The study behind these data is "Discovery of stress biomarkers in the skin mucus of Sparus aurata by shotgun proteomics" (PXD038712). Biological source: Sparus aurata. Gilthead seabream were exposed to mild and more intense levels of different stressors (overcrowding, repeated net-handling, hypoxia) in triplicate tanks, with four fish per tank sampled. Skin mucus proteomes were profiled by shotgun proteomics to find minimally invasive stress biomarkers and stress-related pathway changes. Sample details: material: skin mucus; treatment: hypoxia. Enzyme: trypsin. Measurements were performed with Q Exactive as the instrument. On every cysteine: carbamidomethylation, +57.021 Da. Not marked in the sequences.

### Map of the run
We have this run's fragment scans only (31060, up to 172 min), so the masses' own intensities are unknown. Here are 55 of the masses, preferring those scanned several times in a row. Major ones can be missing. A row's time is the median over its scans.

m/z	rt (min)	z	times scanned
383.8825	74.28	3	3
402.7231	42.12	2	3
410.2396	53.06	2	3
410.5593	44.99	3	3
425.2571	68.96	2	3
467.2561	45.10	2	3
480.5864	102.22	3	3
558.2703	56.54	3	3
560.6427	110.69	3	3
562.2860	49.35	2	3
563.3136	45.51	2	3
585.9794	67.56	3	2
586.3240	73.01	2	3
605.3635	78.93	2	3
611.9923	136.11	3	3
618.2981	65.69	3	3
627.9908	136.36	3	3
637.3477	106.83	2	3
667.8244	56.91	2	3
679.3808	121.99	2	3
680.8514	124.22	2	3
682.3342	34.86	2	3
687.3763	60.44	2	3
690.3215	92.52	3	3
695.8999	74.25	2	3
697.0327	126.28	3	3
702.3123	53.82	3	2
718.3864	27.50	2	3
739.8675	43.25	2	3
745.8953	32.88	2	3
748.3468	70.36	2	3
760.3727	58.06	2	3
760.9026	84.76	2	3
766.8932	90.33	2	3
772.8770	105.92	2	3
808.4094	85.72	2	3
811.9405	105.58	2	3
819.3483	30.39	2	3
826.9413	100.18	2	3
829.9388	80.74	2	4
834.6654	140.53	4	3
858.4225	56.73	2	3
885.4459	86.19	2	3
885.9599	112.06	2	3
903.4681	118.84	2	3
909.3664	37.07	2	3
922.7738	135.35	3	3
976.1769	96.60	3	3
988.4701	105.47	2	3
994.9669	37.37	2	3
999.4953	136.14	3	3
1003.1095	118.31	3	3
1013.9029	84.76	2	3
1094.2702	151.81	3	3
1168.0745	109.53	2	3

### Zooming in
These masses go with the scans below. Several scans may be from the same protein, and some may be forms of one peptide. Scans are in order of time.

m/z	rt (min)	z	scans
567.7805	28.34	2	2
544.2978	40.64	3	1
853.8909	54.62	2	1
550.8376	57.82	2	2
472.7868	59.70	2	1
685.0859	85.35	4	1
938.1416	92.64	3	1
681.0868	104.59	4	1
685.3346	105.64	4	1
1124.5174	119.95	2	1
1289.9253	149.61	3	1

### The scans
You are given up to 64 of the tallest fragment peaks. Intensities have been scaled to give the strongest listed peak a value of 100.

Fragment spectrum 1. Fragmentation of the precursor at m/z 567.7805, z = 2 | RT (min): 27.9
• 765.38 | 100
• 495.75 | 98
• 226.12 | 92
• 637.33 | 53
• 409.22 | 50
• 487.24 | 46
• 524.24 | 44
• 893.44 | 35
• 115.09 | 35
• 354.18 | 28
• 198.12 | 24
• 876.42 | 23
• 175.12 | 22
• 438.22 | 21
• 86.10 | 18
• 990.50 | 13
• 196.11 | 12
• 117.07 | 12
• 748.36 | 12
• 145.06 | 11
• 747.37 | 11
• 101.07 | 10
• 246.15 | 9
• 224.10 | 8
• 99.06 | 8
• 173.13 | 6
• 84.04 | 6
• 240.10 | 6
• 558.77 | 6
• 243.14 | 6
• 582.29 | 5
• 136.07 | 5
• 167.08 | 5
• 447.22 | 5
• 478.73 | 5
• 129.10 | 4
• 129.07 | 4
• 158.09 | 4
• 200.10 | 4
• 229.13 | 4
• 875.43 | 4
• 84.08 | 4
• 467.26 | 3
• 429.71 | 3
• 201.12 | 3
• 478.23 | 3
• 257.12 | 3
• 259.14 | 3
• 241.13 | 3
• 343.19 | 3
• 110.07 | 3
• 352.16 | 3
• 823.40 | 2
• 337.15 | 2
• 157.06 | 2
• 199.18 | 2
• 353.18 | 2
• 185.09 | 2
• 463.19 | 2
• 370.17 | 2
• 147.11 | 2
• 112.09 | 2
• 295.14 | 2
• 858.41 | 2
Top hit: GSPQQIDYAR - firm
Marked peaks: 84.04 = imm(Q-NH3), 86.10 = imm(L/I), 101.07 = imm(Q), 112.09 = imm(R-NH3), 117.07 = a2, 136.07 = imm(Y), 145.06 = b2, 158.09 = y1-NH3, 167.08 = internal-SP-H2O, 175.12 = y1, 185.09 = internal-SP, 198.12 = internal-PQ-CO, 224.10 = b3-H2O, 226.12 = internal-PQ, 229.13 = y2-NH3, 246.15 = y2, 257.12 = internal-QQ, 352.16 = b4-H2O, 354.18 = internal-PQQ, 370.17 = b4, 409.22 = y3, 438.22 = y7-H2O++, 447.22 = y7++, 467.26 = internal-PQQI, 487.24 = y8-NH3++, 495.75 = y8++, 524.24 = y4, 558.77 = prec-H2O++, 582.29 = internal-PQQID, 637.33 = y5, 747.37 = y6-H2O, 748.36 = y6-NH3, 765.38 = y6, 875.43 = y7-H2O, 876.42 = y7-NH3, 893.44 = y7, 990.50 = y8

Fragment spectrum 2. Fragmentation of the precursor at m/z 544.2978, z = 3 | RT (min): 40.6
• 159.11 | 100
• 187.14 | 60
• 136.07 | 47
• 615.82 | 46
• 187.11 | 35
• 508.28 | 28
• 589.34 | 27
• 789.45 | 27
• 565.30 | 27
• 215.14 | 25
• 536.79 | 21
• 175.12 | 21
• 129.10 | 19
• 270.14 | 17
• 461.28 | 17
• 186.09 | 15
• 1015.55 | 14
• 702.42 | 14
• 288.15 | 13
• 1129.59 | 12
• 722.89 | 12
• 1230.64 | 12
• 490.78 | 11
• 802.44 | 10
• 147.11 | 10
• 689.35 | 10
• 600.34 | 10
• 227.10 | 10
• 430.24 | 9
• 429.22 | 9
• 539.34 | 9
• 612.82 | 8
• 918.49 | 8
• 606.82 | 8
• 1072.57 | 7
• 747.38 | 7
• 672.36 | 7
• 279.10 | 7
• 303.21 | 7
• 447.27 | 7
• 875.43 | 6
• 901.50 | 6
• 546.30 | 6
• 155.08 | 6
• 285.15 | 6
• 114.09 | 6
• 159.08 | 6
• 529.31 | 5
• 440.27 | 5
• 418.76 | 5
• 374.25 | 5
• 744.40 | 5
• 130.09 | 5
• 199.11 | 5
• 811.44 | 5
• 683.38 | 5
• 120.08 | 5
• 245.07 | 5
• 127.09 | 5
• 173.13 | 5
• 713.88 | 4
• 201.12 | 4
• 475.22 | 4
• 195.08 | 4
Top hit: SVTLTGGPESIQSAKR - firm
Marked peaks: 127.09 = internal-GP-CO, 155.08 = internal-GP, 159.08 = internal-TG, 159.11 = a2, 173.13 = internal-VT-CO, 175.12 = y1, 187.11 = b2, 187.14 = internal-TL-CO, 199.11 = internal-PE-CO, 201.12 = internal-VT, 215.14 = internal-TL, 227.10 = internal-PE, 270.14 = b3-H2O, 288.15 = b3, 303.21 = y2, 374.25 = y3, 461.28 = y4, 508.28 = y9++, 536.79 = y10++, 565.30 = y11++, 589.34 = y5, 606.82 = y12-H2O++, 615.82 = y12++, 672.36 = y13++, 702.42 = y6, 713.88 = y14-H2O++, 722.89 = y14++, 789.45 = y7, 918.49 = y8, 1015.55 = y9, 1072.57 = y10, 1129.59 = y11, 1230.64 = y12

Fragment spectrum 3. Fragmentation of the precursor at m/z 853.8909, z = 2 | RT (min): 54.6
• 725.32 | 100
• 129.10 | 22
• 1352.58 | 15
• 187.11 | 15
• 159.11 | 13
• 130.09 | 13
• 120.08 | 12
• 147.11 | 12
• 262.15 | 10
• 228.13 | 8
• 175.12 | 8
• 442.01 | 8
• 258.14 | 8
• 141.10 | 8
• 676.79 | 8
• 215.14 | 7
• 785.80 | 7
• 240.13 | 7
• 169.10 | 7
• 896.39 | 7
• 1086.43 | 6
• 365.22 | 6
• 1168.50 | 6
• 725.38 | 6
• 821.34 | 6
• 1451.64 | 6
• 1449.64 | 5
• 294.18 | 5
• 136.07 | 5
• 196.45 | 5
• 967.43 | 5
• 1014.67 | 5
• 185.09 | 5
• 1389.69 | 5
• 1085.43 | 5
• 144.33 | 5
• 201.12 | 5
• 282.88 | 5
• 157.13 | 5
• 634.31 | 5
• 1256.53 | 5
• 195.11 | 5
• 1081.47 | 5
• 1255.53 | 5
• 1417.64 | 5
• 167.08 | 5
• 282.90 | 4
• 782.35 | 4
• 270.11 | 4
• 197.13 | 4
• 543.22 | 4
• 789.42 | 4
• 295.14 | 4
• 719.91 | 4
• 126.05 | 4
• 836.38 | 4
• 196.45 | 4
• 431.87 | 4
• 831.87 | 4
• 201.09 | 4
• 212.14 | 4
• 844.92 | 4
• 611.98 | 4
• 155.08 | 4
Top hit: SVAPPSSNAGGGMNDAFK - firm
Marked peaks: 120.08 = imm(F), 129.10 = y1-H2O, 130.09 = y1-NH3, 147.11 = y1, 159.11 = a2, 167.08 = internal-PS-H2O, 169.10 = b2-H2O, 185.09 = internal-PS, 187.11 = b2, 195.11 = internal-PP, 240.13 = b3-H2O, 258.14 = b3, 294.18 = y2, 365.22 = y3, 676.79 = y14++, 725.32 = y6, 782.35 = y7, 896.39 = y9, 967.43 = y10, 1081.47 = y11, 1168.50 = y12, 1255.53 = y13, 1256.53 = y13 M+1, 1352.58 = y14, 1449.64 = y15

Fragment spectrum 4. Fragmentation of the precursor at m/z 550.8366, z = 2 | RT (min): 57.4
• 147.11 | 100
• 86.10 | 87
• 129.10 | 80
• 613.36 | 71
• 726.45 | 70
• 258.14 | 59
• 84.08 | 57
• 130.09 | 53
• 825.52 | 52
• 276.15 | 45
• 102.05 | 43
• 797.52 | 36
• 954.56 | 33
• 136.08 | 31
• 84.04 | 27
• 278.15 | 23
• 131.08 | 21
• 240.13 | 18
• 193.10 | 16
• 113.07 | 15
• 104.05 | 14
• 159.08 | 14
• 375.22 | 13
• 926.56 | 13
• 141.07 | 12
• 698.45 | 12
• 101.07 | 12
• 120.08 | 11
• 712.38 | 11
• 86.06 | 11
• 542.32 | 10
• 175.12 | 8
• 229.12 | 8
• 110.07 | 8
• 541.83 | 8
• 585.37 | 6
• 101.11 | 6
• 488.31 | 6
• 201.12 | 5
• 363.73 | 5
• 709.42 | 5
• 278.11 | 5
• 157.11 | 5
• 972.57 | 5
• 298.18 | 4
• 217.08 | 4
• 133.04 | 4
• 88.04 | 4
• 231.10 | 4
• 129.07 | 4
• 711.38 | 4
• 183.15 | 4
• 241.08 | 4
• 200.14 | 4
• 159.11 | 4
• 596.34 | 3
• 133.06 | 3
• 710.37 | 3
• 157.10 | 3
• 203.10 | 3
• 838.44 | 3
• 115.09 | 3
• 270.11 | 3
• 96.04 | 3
Top hit: RLLTEIVEK - firm
Marked peaks: 84.04 = imm(E-H2O), 84.08 = imm(K-NH3), 86.10 = imm(L/I), 101.11 = imm(K), 102.05 = imm(E), 129.10 = y1-H2O, 130.09 = y1-NH3, 147.11 = y1, 201.12 = internal-VE-CO, 203.10 = internal-TE-CO, 229.12 = internal-VE, 231.10 = internal-TE, 258.14 = y2-H2O, 276.15 = y2, 298.18 = b5-H2O++, 363.73 = b6++, 375.22 = y3, 488.31 = y4, 541.83 = prec-H2O++, 542.32 = prec-NH3++, 585.37 = a5, 596.34 = b5-NH3, 613.36 = b5, 698.45 = a6, 709.42 = b6-NH3, 726.45 = b6, 797.52 = a7, 825.52 = b7, 926.56 = a8, 954.56 = b8

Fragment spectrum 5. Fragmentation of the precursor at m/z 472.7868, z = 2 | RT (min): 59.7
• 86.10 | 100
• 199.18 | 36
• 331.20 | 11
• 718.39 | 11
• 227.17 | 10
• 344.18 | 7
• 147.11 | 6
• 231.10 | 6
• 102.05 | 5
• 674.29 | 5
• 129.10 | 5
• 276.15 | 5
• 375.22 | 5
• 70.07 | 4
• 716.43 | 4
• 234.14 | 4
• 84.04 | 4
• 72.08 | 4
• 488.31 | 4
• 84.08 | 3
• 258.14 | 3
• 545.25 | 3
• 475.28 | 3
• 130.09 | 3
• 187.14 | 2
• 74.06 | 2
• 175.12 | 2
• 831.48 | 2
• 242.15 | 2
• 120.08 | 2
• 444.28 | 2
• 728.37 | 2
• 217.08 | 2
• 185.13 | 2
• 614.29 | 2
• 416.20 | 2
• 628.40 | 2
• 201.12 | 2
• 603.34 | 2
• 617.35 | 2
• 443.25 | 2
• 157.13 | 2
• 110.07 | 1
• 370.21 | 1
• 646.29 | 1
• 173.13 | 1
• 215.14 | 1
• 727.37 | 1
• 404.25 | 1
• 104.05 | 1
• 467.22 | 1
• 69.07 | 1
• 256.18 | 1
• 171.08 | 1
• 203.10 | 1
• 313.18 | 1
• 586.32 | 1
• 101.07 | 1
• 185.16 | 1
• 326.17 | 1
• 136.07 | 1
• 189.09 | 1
Compared with scan 4, this peptide measures about 156.10 Da lighter. Shared peaks include scan 4's y1, y2, y3 and y4.
Top hit: LLTEIVEK - firm
Marked peaks: 72.08 = imm(V), 74.06 = imm(T), 84.04 = imm(E-H2O), 84.08 = imm(K-NH3), 86.10 = imm(L/I), 102.05 = imm(E), 129.10 = y1-H2O, 130.09 = y1-NH3, 147.11 = y1, 187.14 = internal-LT-CO, 199.18 = a2, 203.10 = internal-TE-CO, 215.14 = internal-LT, 227.17 = b2, 231.10 = internal-TE, 258.14 = y2-H2O, 276.15 = y2, 326.17 = internal-LTE-H2O, 344.18 = internal-LTE, 375.22 = y3, 443.25 = internal-TEIV, 488.31 = y4, 617.35 = y5, 718.39 = y6, 831.48 = y7
Further peaks fit a co-eluting peptide: LIIQAGISK/2 at m/z 471.80, with 234.14 = y2, 404.25 = y4, 475.28 = y5, 603.34 = y6, 716.43 = y7

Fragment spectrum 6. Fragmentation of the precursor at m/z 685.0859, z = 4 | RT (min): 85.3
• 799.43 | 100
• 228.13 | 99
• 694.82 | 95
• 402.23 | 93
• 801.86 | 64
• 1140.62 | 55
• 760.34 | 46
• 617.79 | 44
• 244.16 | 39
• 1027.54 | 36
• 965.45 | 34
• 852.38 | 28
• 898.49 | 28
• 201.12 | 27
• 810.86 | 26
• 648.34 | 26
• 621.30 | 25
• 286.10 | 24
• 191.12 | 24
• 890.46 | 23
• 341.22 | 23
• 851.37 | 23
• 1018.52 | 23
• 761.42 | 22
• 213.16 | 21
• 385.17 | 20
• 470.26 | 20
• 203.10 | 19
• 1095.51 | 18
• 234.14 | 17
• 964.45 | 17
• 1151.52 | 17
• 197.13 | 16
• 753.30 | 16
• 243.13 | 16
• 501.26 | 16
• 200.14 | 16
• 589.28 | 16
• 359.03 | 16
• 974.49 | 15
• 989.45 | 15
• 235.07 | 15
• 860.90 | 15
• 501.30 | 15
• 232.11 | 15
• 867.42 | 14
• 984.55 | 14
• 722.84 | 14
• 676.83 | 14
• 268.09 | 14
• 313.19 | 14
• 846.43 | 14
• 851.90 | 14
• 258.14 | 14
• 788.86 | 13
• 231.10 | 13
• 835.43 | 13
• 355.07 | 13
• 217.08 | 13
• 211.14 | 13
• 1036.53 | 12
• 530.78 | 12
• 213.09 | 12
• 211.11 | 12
Top hit: GRPAPAFHNNDGPGMTVQEIM[+15.9949]VPASK - good
Marked peaks: 234.14 = y2, 402.23 = y4, 470.26 = internal-VQEI, 501.30 = y5, 589.28 = b11++, 617.79 = b12++, 648.34 = y6, 694.82 = b14++, 760.34 = b15++, 761.42 = y7, 801.86 = b16-H2O++, 810.86 = b16++, 890.46 = y8, 1018.52 = y9

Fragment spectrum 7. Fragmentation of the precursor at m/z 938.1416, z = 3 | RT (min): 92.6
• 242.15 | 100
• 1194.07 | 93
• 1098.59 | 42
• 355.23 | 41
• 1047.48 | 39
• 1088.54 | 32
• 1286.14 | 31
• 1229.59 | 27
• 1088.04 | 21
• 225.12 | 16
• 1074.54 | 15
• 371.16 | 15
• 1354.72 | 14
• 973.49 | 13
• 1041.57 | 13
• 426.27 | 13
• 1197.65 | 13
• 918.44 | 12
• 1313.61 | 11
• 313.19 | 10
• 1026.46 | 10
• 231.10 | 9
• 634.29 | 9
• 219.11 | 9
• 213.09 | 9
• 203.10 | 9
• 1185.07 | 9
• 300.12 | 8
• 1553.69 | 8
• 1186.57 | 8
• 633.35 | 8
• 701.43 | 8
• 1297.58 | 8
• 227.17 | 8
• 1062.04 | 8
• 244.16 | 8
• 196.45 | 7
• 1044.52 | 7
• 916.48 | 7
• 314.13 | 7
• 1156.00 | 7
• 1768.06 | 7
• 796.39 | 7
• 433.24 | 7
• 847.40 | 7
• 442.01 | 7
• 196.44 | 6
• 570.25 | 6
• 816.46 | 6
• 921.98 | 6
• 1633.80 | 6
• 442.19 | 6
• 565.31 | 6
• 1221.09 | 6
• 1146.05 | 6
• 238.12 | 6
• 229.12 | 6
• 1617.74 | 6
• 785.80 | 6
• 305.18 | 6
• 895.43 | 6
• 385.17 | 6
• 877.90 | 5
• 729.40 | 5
Top hit: IQIAPDSGGMPDRSVTLTGGPESIQSAK - good
Marked peaks: 213.09 = internal-PD, 225.12 = b2-NH3, 242.15 = b2, 300.12 = internal-PDS, 305.18 = y3, 313.19 = internal-QIA, 314.13 = internal-PES, 355.23 = b3, 371.16 = internal-APDS, 426.27 = b4, 433.24 = y4, 633.35 = y6, 916.48 = y9, 921.98 = y18++, 973.49 = y10, 1044.52 = y21++, 1074.54 = y11, 1088.04 = y22++, 1088.54 = y22++ M+1, 1185.07 = y24-H2O++, 1194.07 = y24++, 1221.09 = y25-NH3++, 1229.59 = y25++, 1286.14 = y26++

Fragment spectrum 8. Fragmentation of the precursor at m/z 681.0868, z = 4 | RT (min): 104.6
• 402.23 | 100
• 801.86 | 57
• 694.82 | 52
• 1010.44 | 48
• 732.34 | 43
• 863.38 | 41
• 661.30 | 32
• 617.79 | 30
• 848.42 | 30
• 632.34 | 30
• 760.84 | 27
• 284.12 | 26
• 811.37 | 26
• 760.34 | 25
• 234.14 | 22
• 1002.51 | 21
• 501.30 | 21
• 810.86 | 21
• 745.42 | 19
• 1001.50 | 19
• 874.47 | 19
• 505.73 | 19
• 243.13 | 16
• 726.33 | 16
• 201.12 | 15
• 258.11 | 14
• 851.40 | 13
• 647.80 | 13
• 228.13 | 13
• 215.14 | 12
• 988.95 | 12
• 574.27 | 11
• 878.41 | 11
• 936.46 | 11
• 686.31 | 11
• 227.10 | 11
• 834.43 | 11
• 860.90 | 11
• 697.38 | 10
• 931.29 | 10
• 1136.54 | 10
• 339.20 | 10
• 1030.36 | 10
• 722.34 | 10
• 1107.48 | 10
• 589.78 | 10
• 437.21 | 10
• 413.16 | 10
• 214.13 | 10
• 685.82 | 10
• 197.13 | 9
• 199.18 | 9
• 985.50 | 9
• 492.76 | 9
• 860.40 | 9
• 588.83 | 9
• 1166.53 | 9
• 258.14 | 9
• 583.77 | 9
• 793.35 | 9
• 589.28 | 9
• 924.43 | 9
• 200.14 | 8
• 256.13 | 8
Compared with scan 6, the neutral mass is about 16.00 Da lighter. Shared peaks include that scan's b11++, b12++, b14++, b15++, b16++, y2, y4 and y5. Shifted by that mass: that scan's y6 to 632.34, y7 to 745.42, y8 to 874.47, y9 to 1002.51.
Top hit: GRPAPAFHNNDGPGMTVQEIMVPASK - firm
Marked peaks: 197.13 = internal-VP, 200.14 = internal-VQ-CO, 201.12 = internal-TV, 214.13 = b2, 215.14 = internal-EI-CO, 228.13 = internal-VQ, 234.14 = y2, 243.13 = internal-EI, 256.13 = internal-PAS, 258.11 = internal-QE, 402.23 = y4, 492.76 = y9-H2O++, 501.30 = y5, 589.28 = b11++, 589.78 = b11++ M+1, 617.79 = b12++, 632.34 = y6, 685.82 = b14-H2O++, 686.31 = b14-NH3++, 694.82 = b14++, 697.38 = b7, 745.42 = y7, 760.34 = b15++, 760.84 = b15++ M+1, 801.86 = b16-H2O++, 810.86 = b16++, 811.37 = b16++ M+1, 834.43 = b8, 851.40 = b17-H2O++, 860.40 = b17++, 860.90 = b17++ M+1, 874.47 = y8, 924.43 = b18++, 985.50 = y9-NH3, 988.95 = b19++, 1002.51 = y9

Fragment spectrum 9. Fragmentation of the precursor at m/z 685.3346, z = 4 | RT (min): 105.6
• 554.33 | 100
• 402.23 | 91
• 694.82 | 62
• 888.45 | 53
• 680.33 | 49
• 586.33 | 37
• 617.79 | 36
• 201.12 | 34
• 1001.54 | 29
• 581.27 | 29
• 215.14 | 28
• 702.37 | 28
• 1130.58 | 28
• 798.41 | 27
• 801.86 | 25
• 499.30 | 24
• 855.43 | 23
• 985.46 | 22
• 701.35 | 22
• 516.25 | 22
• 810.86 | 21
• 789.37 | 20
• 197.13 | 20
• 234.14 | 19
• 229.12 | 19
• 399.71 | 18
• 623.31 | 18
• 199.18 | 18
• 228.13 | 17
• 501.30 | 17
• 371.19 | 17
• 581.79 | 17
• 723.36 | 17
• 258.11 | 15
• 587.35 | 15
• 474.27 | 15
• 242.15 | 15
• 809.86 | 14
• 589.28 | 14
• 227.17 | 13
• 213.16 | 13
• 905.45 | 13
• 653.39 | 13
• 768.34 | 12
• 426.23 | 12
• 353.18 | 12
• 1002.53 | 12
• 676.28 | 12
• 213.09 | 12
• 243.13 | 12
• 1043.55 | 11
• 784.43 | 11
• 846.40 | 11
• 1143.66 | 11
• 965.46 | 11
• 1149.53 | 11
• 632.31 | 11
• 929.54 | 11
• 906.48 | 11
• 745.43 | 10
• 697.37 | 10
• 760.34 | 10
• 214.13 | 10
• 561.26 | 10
Top hit: GRPAPAFHNNDGPGM[+15.9949]TVQEIMVPASK picked at isotope +1 - fair / GRPAPAFHNNDGPGMTVQEIM[+15.9949]VPASK picked at isotope +1 - speculative
Same sequence; the site is what is uncertain.
Marked peaks, assuming the first: 214.13 = b2, 234.14 = y2, 242.15 = y5-H2O++, 353.18 = internal-QEI-H2O, 371.19 = internal-QEI, 402.23 = y4, 501.30 = y5, 589.28 = b11++, 617.79 = b12++, 694.82 = b14++, 697.37 = b7, 745.43 = y7, 768.34 = b15++, 809.86 = b16-H2O++, 1002.53 = y9

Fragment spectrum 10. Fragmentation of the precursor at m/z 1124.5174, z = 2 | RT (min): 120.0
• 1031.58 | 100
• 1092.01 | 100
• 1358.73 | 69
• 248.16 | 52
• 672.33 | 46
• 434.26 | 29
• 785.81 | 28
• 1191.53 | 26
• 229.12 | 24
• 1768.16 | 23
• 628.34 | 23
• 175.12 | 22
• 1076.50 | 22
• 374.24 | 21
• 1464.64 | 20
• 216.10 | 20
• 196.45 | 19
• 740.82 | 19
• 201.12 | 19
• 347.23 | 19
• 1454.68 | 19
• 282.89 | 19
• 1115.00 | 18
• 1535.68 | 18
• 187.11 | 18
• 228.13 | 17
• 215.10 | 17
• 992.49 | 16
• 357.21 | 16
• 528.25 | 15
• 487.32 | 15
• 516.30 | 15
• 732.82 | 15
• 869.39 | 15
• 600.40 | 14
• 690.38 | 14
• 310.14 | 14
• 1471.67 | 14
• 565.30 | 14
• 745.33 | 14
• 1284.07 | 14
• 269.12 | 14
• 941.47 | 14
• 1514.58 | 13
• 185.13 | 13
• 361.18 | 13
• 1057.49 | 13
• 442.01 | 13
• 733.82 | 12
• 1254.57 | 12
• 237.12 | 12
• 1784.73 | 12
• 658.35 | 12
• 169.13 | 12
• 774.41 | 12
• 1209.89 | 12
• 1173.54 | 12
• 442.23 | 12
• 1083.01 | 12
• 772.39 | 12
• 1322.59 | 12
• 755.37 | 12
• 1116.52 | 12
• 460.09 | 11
Top hit: LAEQAERYDDMAAAM[+15.9949]MSVTK picked at isotope +1 - good
Marked peaks: 185.13 = b2, 248.16 = y2, 347.23 = y3, 434.26 = y4, 442.23 = b4, 565.30 = y5, 732.82 = b13++, 992.49 = y10-CH4SO, 1076.50 = b9, 1092.01 = prec-CH4SO++, 1115.00 = prec-H2O++, 1191.53 = b10, 1464.64 = b13, 1535.68 = b14

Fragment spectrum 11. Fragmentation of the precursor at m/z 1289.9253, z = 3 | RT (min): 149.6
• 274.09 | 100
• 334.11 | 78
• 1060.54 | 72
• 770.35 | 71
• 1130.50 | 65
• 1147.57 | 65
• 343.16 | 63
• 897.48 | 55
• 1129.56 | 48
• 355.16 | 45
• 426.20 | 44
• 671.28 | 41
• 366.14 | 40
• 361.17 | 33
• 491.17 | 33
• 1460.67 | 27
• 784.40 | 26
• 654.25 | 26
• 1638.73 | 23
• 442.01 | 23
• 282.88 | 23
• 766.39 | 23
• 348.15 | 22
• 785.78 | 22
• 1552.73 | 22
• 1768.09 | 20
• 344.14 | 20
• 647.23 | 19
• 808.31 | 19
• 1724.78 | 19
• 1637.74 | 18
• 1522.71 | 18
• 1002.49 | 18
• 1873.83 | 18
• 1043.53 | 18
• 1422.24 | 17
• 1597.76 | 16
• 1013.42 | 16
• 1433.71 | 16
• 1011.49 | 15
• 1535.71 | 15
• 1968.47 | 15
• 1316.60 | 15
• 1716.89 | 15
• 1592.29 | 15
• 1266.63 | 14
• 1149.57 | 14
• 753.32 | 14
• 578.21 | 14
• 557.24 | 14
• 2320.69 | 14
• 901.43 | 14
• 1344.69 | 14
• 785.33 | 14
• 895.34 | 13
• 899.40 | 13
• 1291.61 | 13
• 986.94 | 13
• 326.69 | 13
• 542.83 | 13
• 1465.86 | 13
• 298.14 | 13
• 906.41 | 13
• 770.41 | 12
Top hit: EAFVLSHIYSPDYDSFTLDTYSWPQEAMNVQDV - good
Marked peaks: 343.16 = y3-H2O, 344.14 = y3-NH3, 348.15 = b3, 355.16 = internal-PQE, 361.17 = y3, 426.20 = internal-PQEA, 491.17 = internal-PDYD, 557.24 = internal-PQEAM, 578.21 = internal-PDYDS, 671.28 = internal-PQEAMN, 766.39 = b7-H2O, 784.40 = b7, 897.48 = b8, 986.94 = b17++, 1060.54 = b9, 1129.56 = b10-H2O, 1130.50 = y10, 1147.57 = b10, 1316.60 = y11, 1522.71 = b13, 1637.74 = b14, 1638.73 = b28-H2O++, 1724.78 = b15

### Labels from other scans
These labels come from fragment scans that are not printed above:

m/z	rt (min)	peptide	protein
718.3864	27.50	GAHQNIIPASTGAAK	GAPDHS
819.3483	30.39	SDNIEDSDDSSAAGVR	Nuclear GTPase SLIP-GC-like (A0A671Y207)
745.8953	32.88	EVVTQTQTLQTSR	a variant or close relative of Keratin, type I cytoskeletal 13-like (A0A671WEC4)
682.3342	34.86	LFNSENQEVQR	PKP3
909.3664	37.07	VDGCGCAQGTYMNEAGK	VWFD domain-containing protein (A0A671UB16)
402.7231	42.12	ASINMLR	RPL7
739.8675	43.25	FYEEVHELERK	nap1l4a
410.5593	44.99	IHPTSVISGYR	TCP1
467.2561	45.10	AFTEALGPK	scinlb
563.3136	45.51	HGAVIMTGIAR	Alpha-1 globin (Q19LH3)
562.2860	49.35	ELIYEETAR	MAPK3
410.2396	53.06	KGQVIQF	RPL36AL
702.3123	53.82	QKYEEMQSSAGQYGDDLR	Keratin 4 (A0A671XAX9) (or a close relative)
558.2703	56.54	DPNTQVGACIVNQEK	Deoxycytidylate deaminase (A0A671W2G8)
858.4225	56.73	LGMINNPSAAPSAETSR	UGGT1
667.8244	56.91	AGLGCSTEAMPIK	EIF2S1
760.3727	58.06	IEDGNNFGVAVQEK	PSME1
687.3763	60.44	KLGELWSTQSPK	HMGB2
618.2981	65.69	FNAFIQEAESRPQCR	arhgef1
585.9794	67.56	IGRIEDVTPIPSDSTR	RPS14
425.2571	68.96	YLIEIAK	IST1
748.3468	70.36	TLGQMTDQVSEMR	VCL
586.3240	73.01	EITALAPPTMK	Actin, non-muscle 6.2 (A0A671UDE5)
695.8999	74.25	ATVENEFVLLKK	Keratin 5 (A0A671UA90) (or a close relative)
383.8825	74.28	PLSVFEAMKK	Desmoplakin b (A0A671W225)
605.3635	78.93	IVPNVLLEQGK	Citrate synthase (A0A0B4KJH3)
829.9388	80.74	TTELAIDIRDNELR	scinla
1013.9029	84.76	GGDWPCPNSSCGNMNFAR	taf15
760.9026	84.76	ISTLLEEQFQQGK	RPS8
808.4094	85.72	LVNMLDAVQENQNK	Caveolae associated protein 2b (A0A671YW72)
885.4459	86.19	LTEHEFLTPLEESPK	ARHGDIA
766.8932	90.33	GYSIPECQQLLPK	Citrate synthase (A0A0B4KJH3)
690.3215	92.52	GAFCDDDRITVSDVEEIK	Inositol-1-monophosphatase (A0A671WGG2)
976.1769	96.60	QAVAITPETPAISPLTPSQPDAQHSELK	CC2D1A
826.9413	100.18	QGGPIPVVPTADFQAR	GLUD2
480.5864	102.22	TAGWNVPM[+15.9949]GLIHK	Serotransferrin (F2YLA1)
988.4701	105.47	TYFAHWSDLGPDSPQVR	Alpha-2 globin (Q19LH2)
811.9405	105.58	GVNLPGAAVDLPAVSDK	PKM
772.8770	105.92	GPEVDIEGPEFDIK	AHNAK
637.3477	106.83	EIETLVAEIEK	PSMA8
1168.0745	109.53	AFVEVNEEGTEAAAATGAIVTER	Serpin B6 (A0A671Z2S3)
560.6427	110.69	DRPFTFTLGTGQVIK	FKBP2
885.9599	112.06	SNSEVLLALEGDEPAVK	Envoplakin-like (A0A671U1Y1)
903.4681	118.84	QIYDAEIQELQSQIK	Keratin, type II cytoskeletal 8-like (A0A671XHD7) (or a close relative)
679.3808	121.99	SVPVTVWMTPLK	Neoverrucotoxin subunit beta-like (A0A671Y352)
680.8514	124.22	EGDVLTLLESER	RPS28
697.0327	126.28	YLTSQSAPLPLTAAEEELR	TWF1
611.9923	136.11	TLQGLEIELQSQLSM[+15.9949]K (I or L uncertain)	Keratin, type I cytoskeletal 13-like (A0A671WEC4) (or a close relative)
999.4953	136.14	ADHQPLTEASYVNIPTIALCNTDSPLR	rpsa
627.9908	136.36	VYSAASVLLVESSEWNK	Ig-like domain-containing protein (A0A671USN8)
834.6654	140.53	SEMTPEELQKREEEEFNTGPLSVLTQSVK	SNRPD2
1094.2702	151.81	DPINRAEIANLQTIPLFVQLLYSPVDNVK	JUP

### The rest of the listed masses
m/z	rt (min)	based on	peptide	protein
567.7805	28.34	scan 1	GSPQQIDYAR	FUBP1
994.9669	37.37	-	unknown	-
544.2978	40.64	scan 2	SVTLTGGPESIQSAKR	FUBP1
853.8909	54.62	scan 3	SVAPPSSNAGGGMNDAFK	FUBP1
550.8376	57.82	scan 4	RLLTEIVEK	FUBP1
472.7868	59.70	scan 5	LLTEIVEK	FUBP1
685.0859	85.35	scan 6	GRPAPAFHNNDGPGMTVQEIM[+15.9949]VPASK	FUBP1
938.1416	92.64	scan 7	IQIAPDSGGMPDRSVTLTGGPESIQSAK	FUBP1
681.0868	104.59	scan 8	GRPAPAFHNNDGPGMTVQEIMVPASK	FUBP1
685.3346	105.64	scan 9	GRPAPAFHNNDGPGM[+15.9949]TVQEIMVPASK picked at isotope +1 (site uncertain)	FUBP1
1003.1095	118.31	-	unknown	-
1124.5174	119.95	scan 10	LAEQAERYDDMAAAM[+15.9949]MSVTK picked at isotope +1	Tyrosine 3-monooxygenase/tryptophan 5-monooxygenase activation protein, beta polypeptide like (A0A671V5M6)
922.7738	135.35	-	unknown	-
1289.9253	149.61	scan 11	EAFVLSHIYSPDYDSFTLDTYSWPQEAMNVQDV	ME3

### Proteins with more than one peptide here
- Scans 1, 2, 3, 4, 5, 6, 7, 8 and 9: 7 peptides of Far upstream element (FUSE) binding protein 1 (FUBP1, A0A671VBD4). These scans cover residues 6-23, 132-194 and 432-441 of its 679 residues.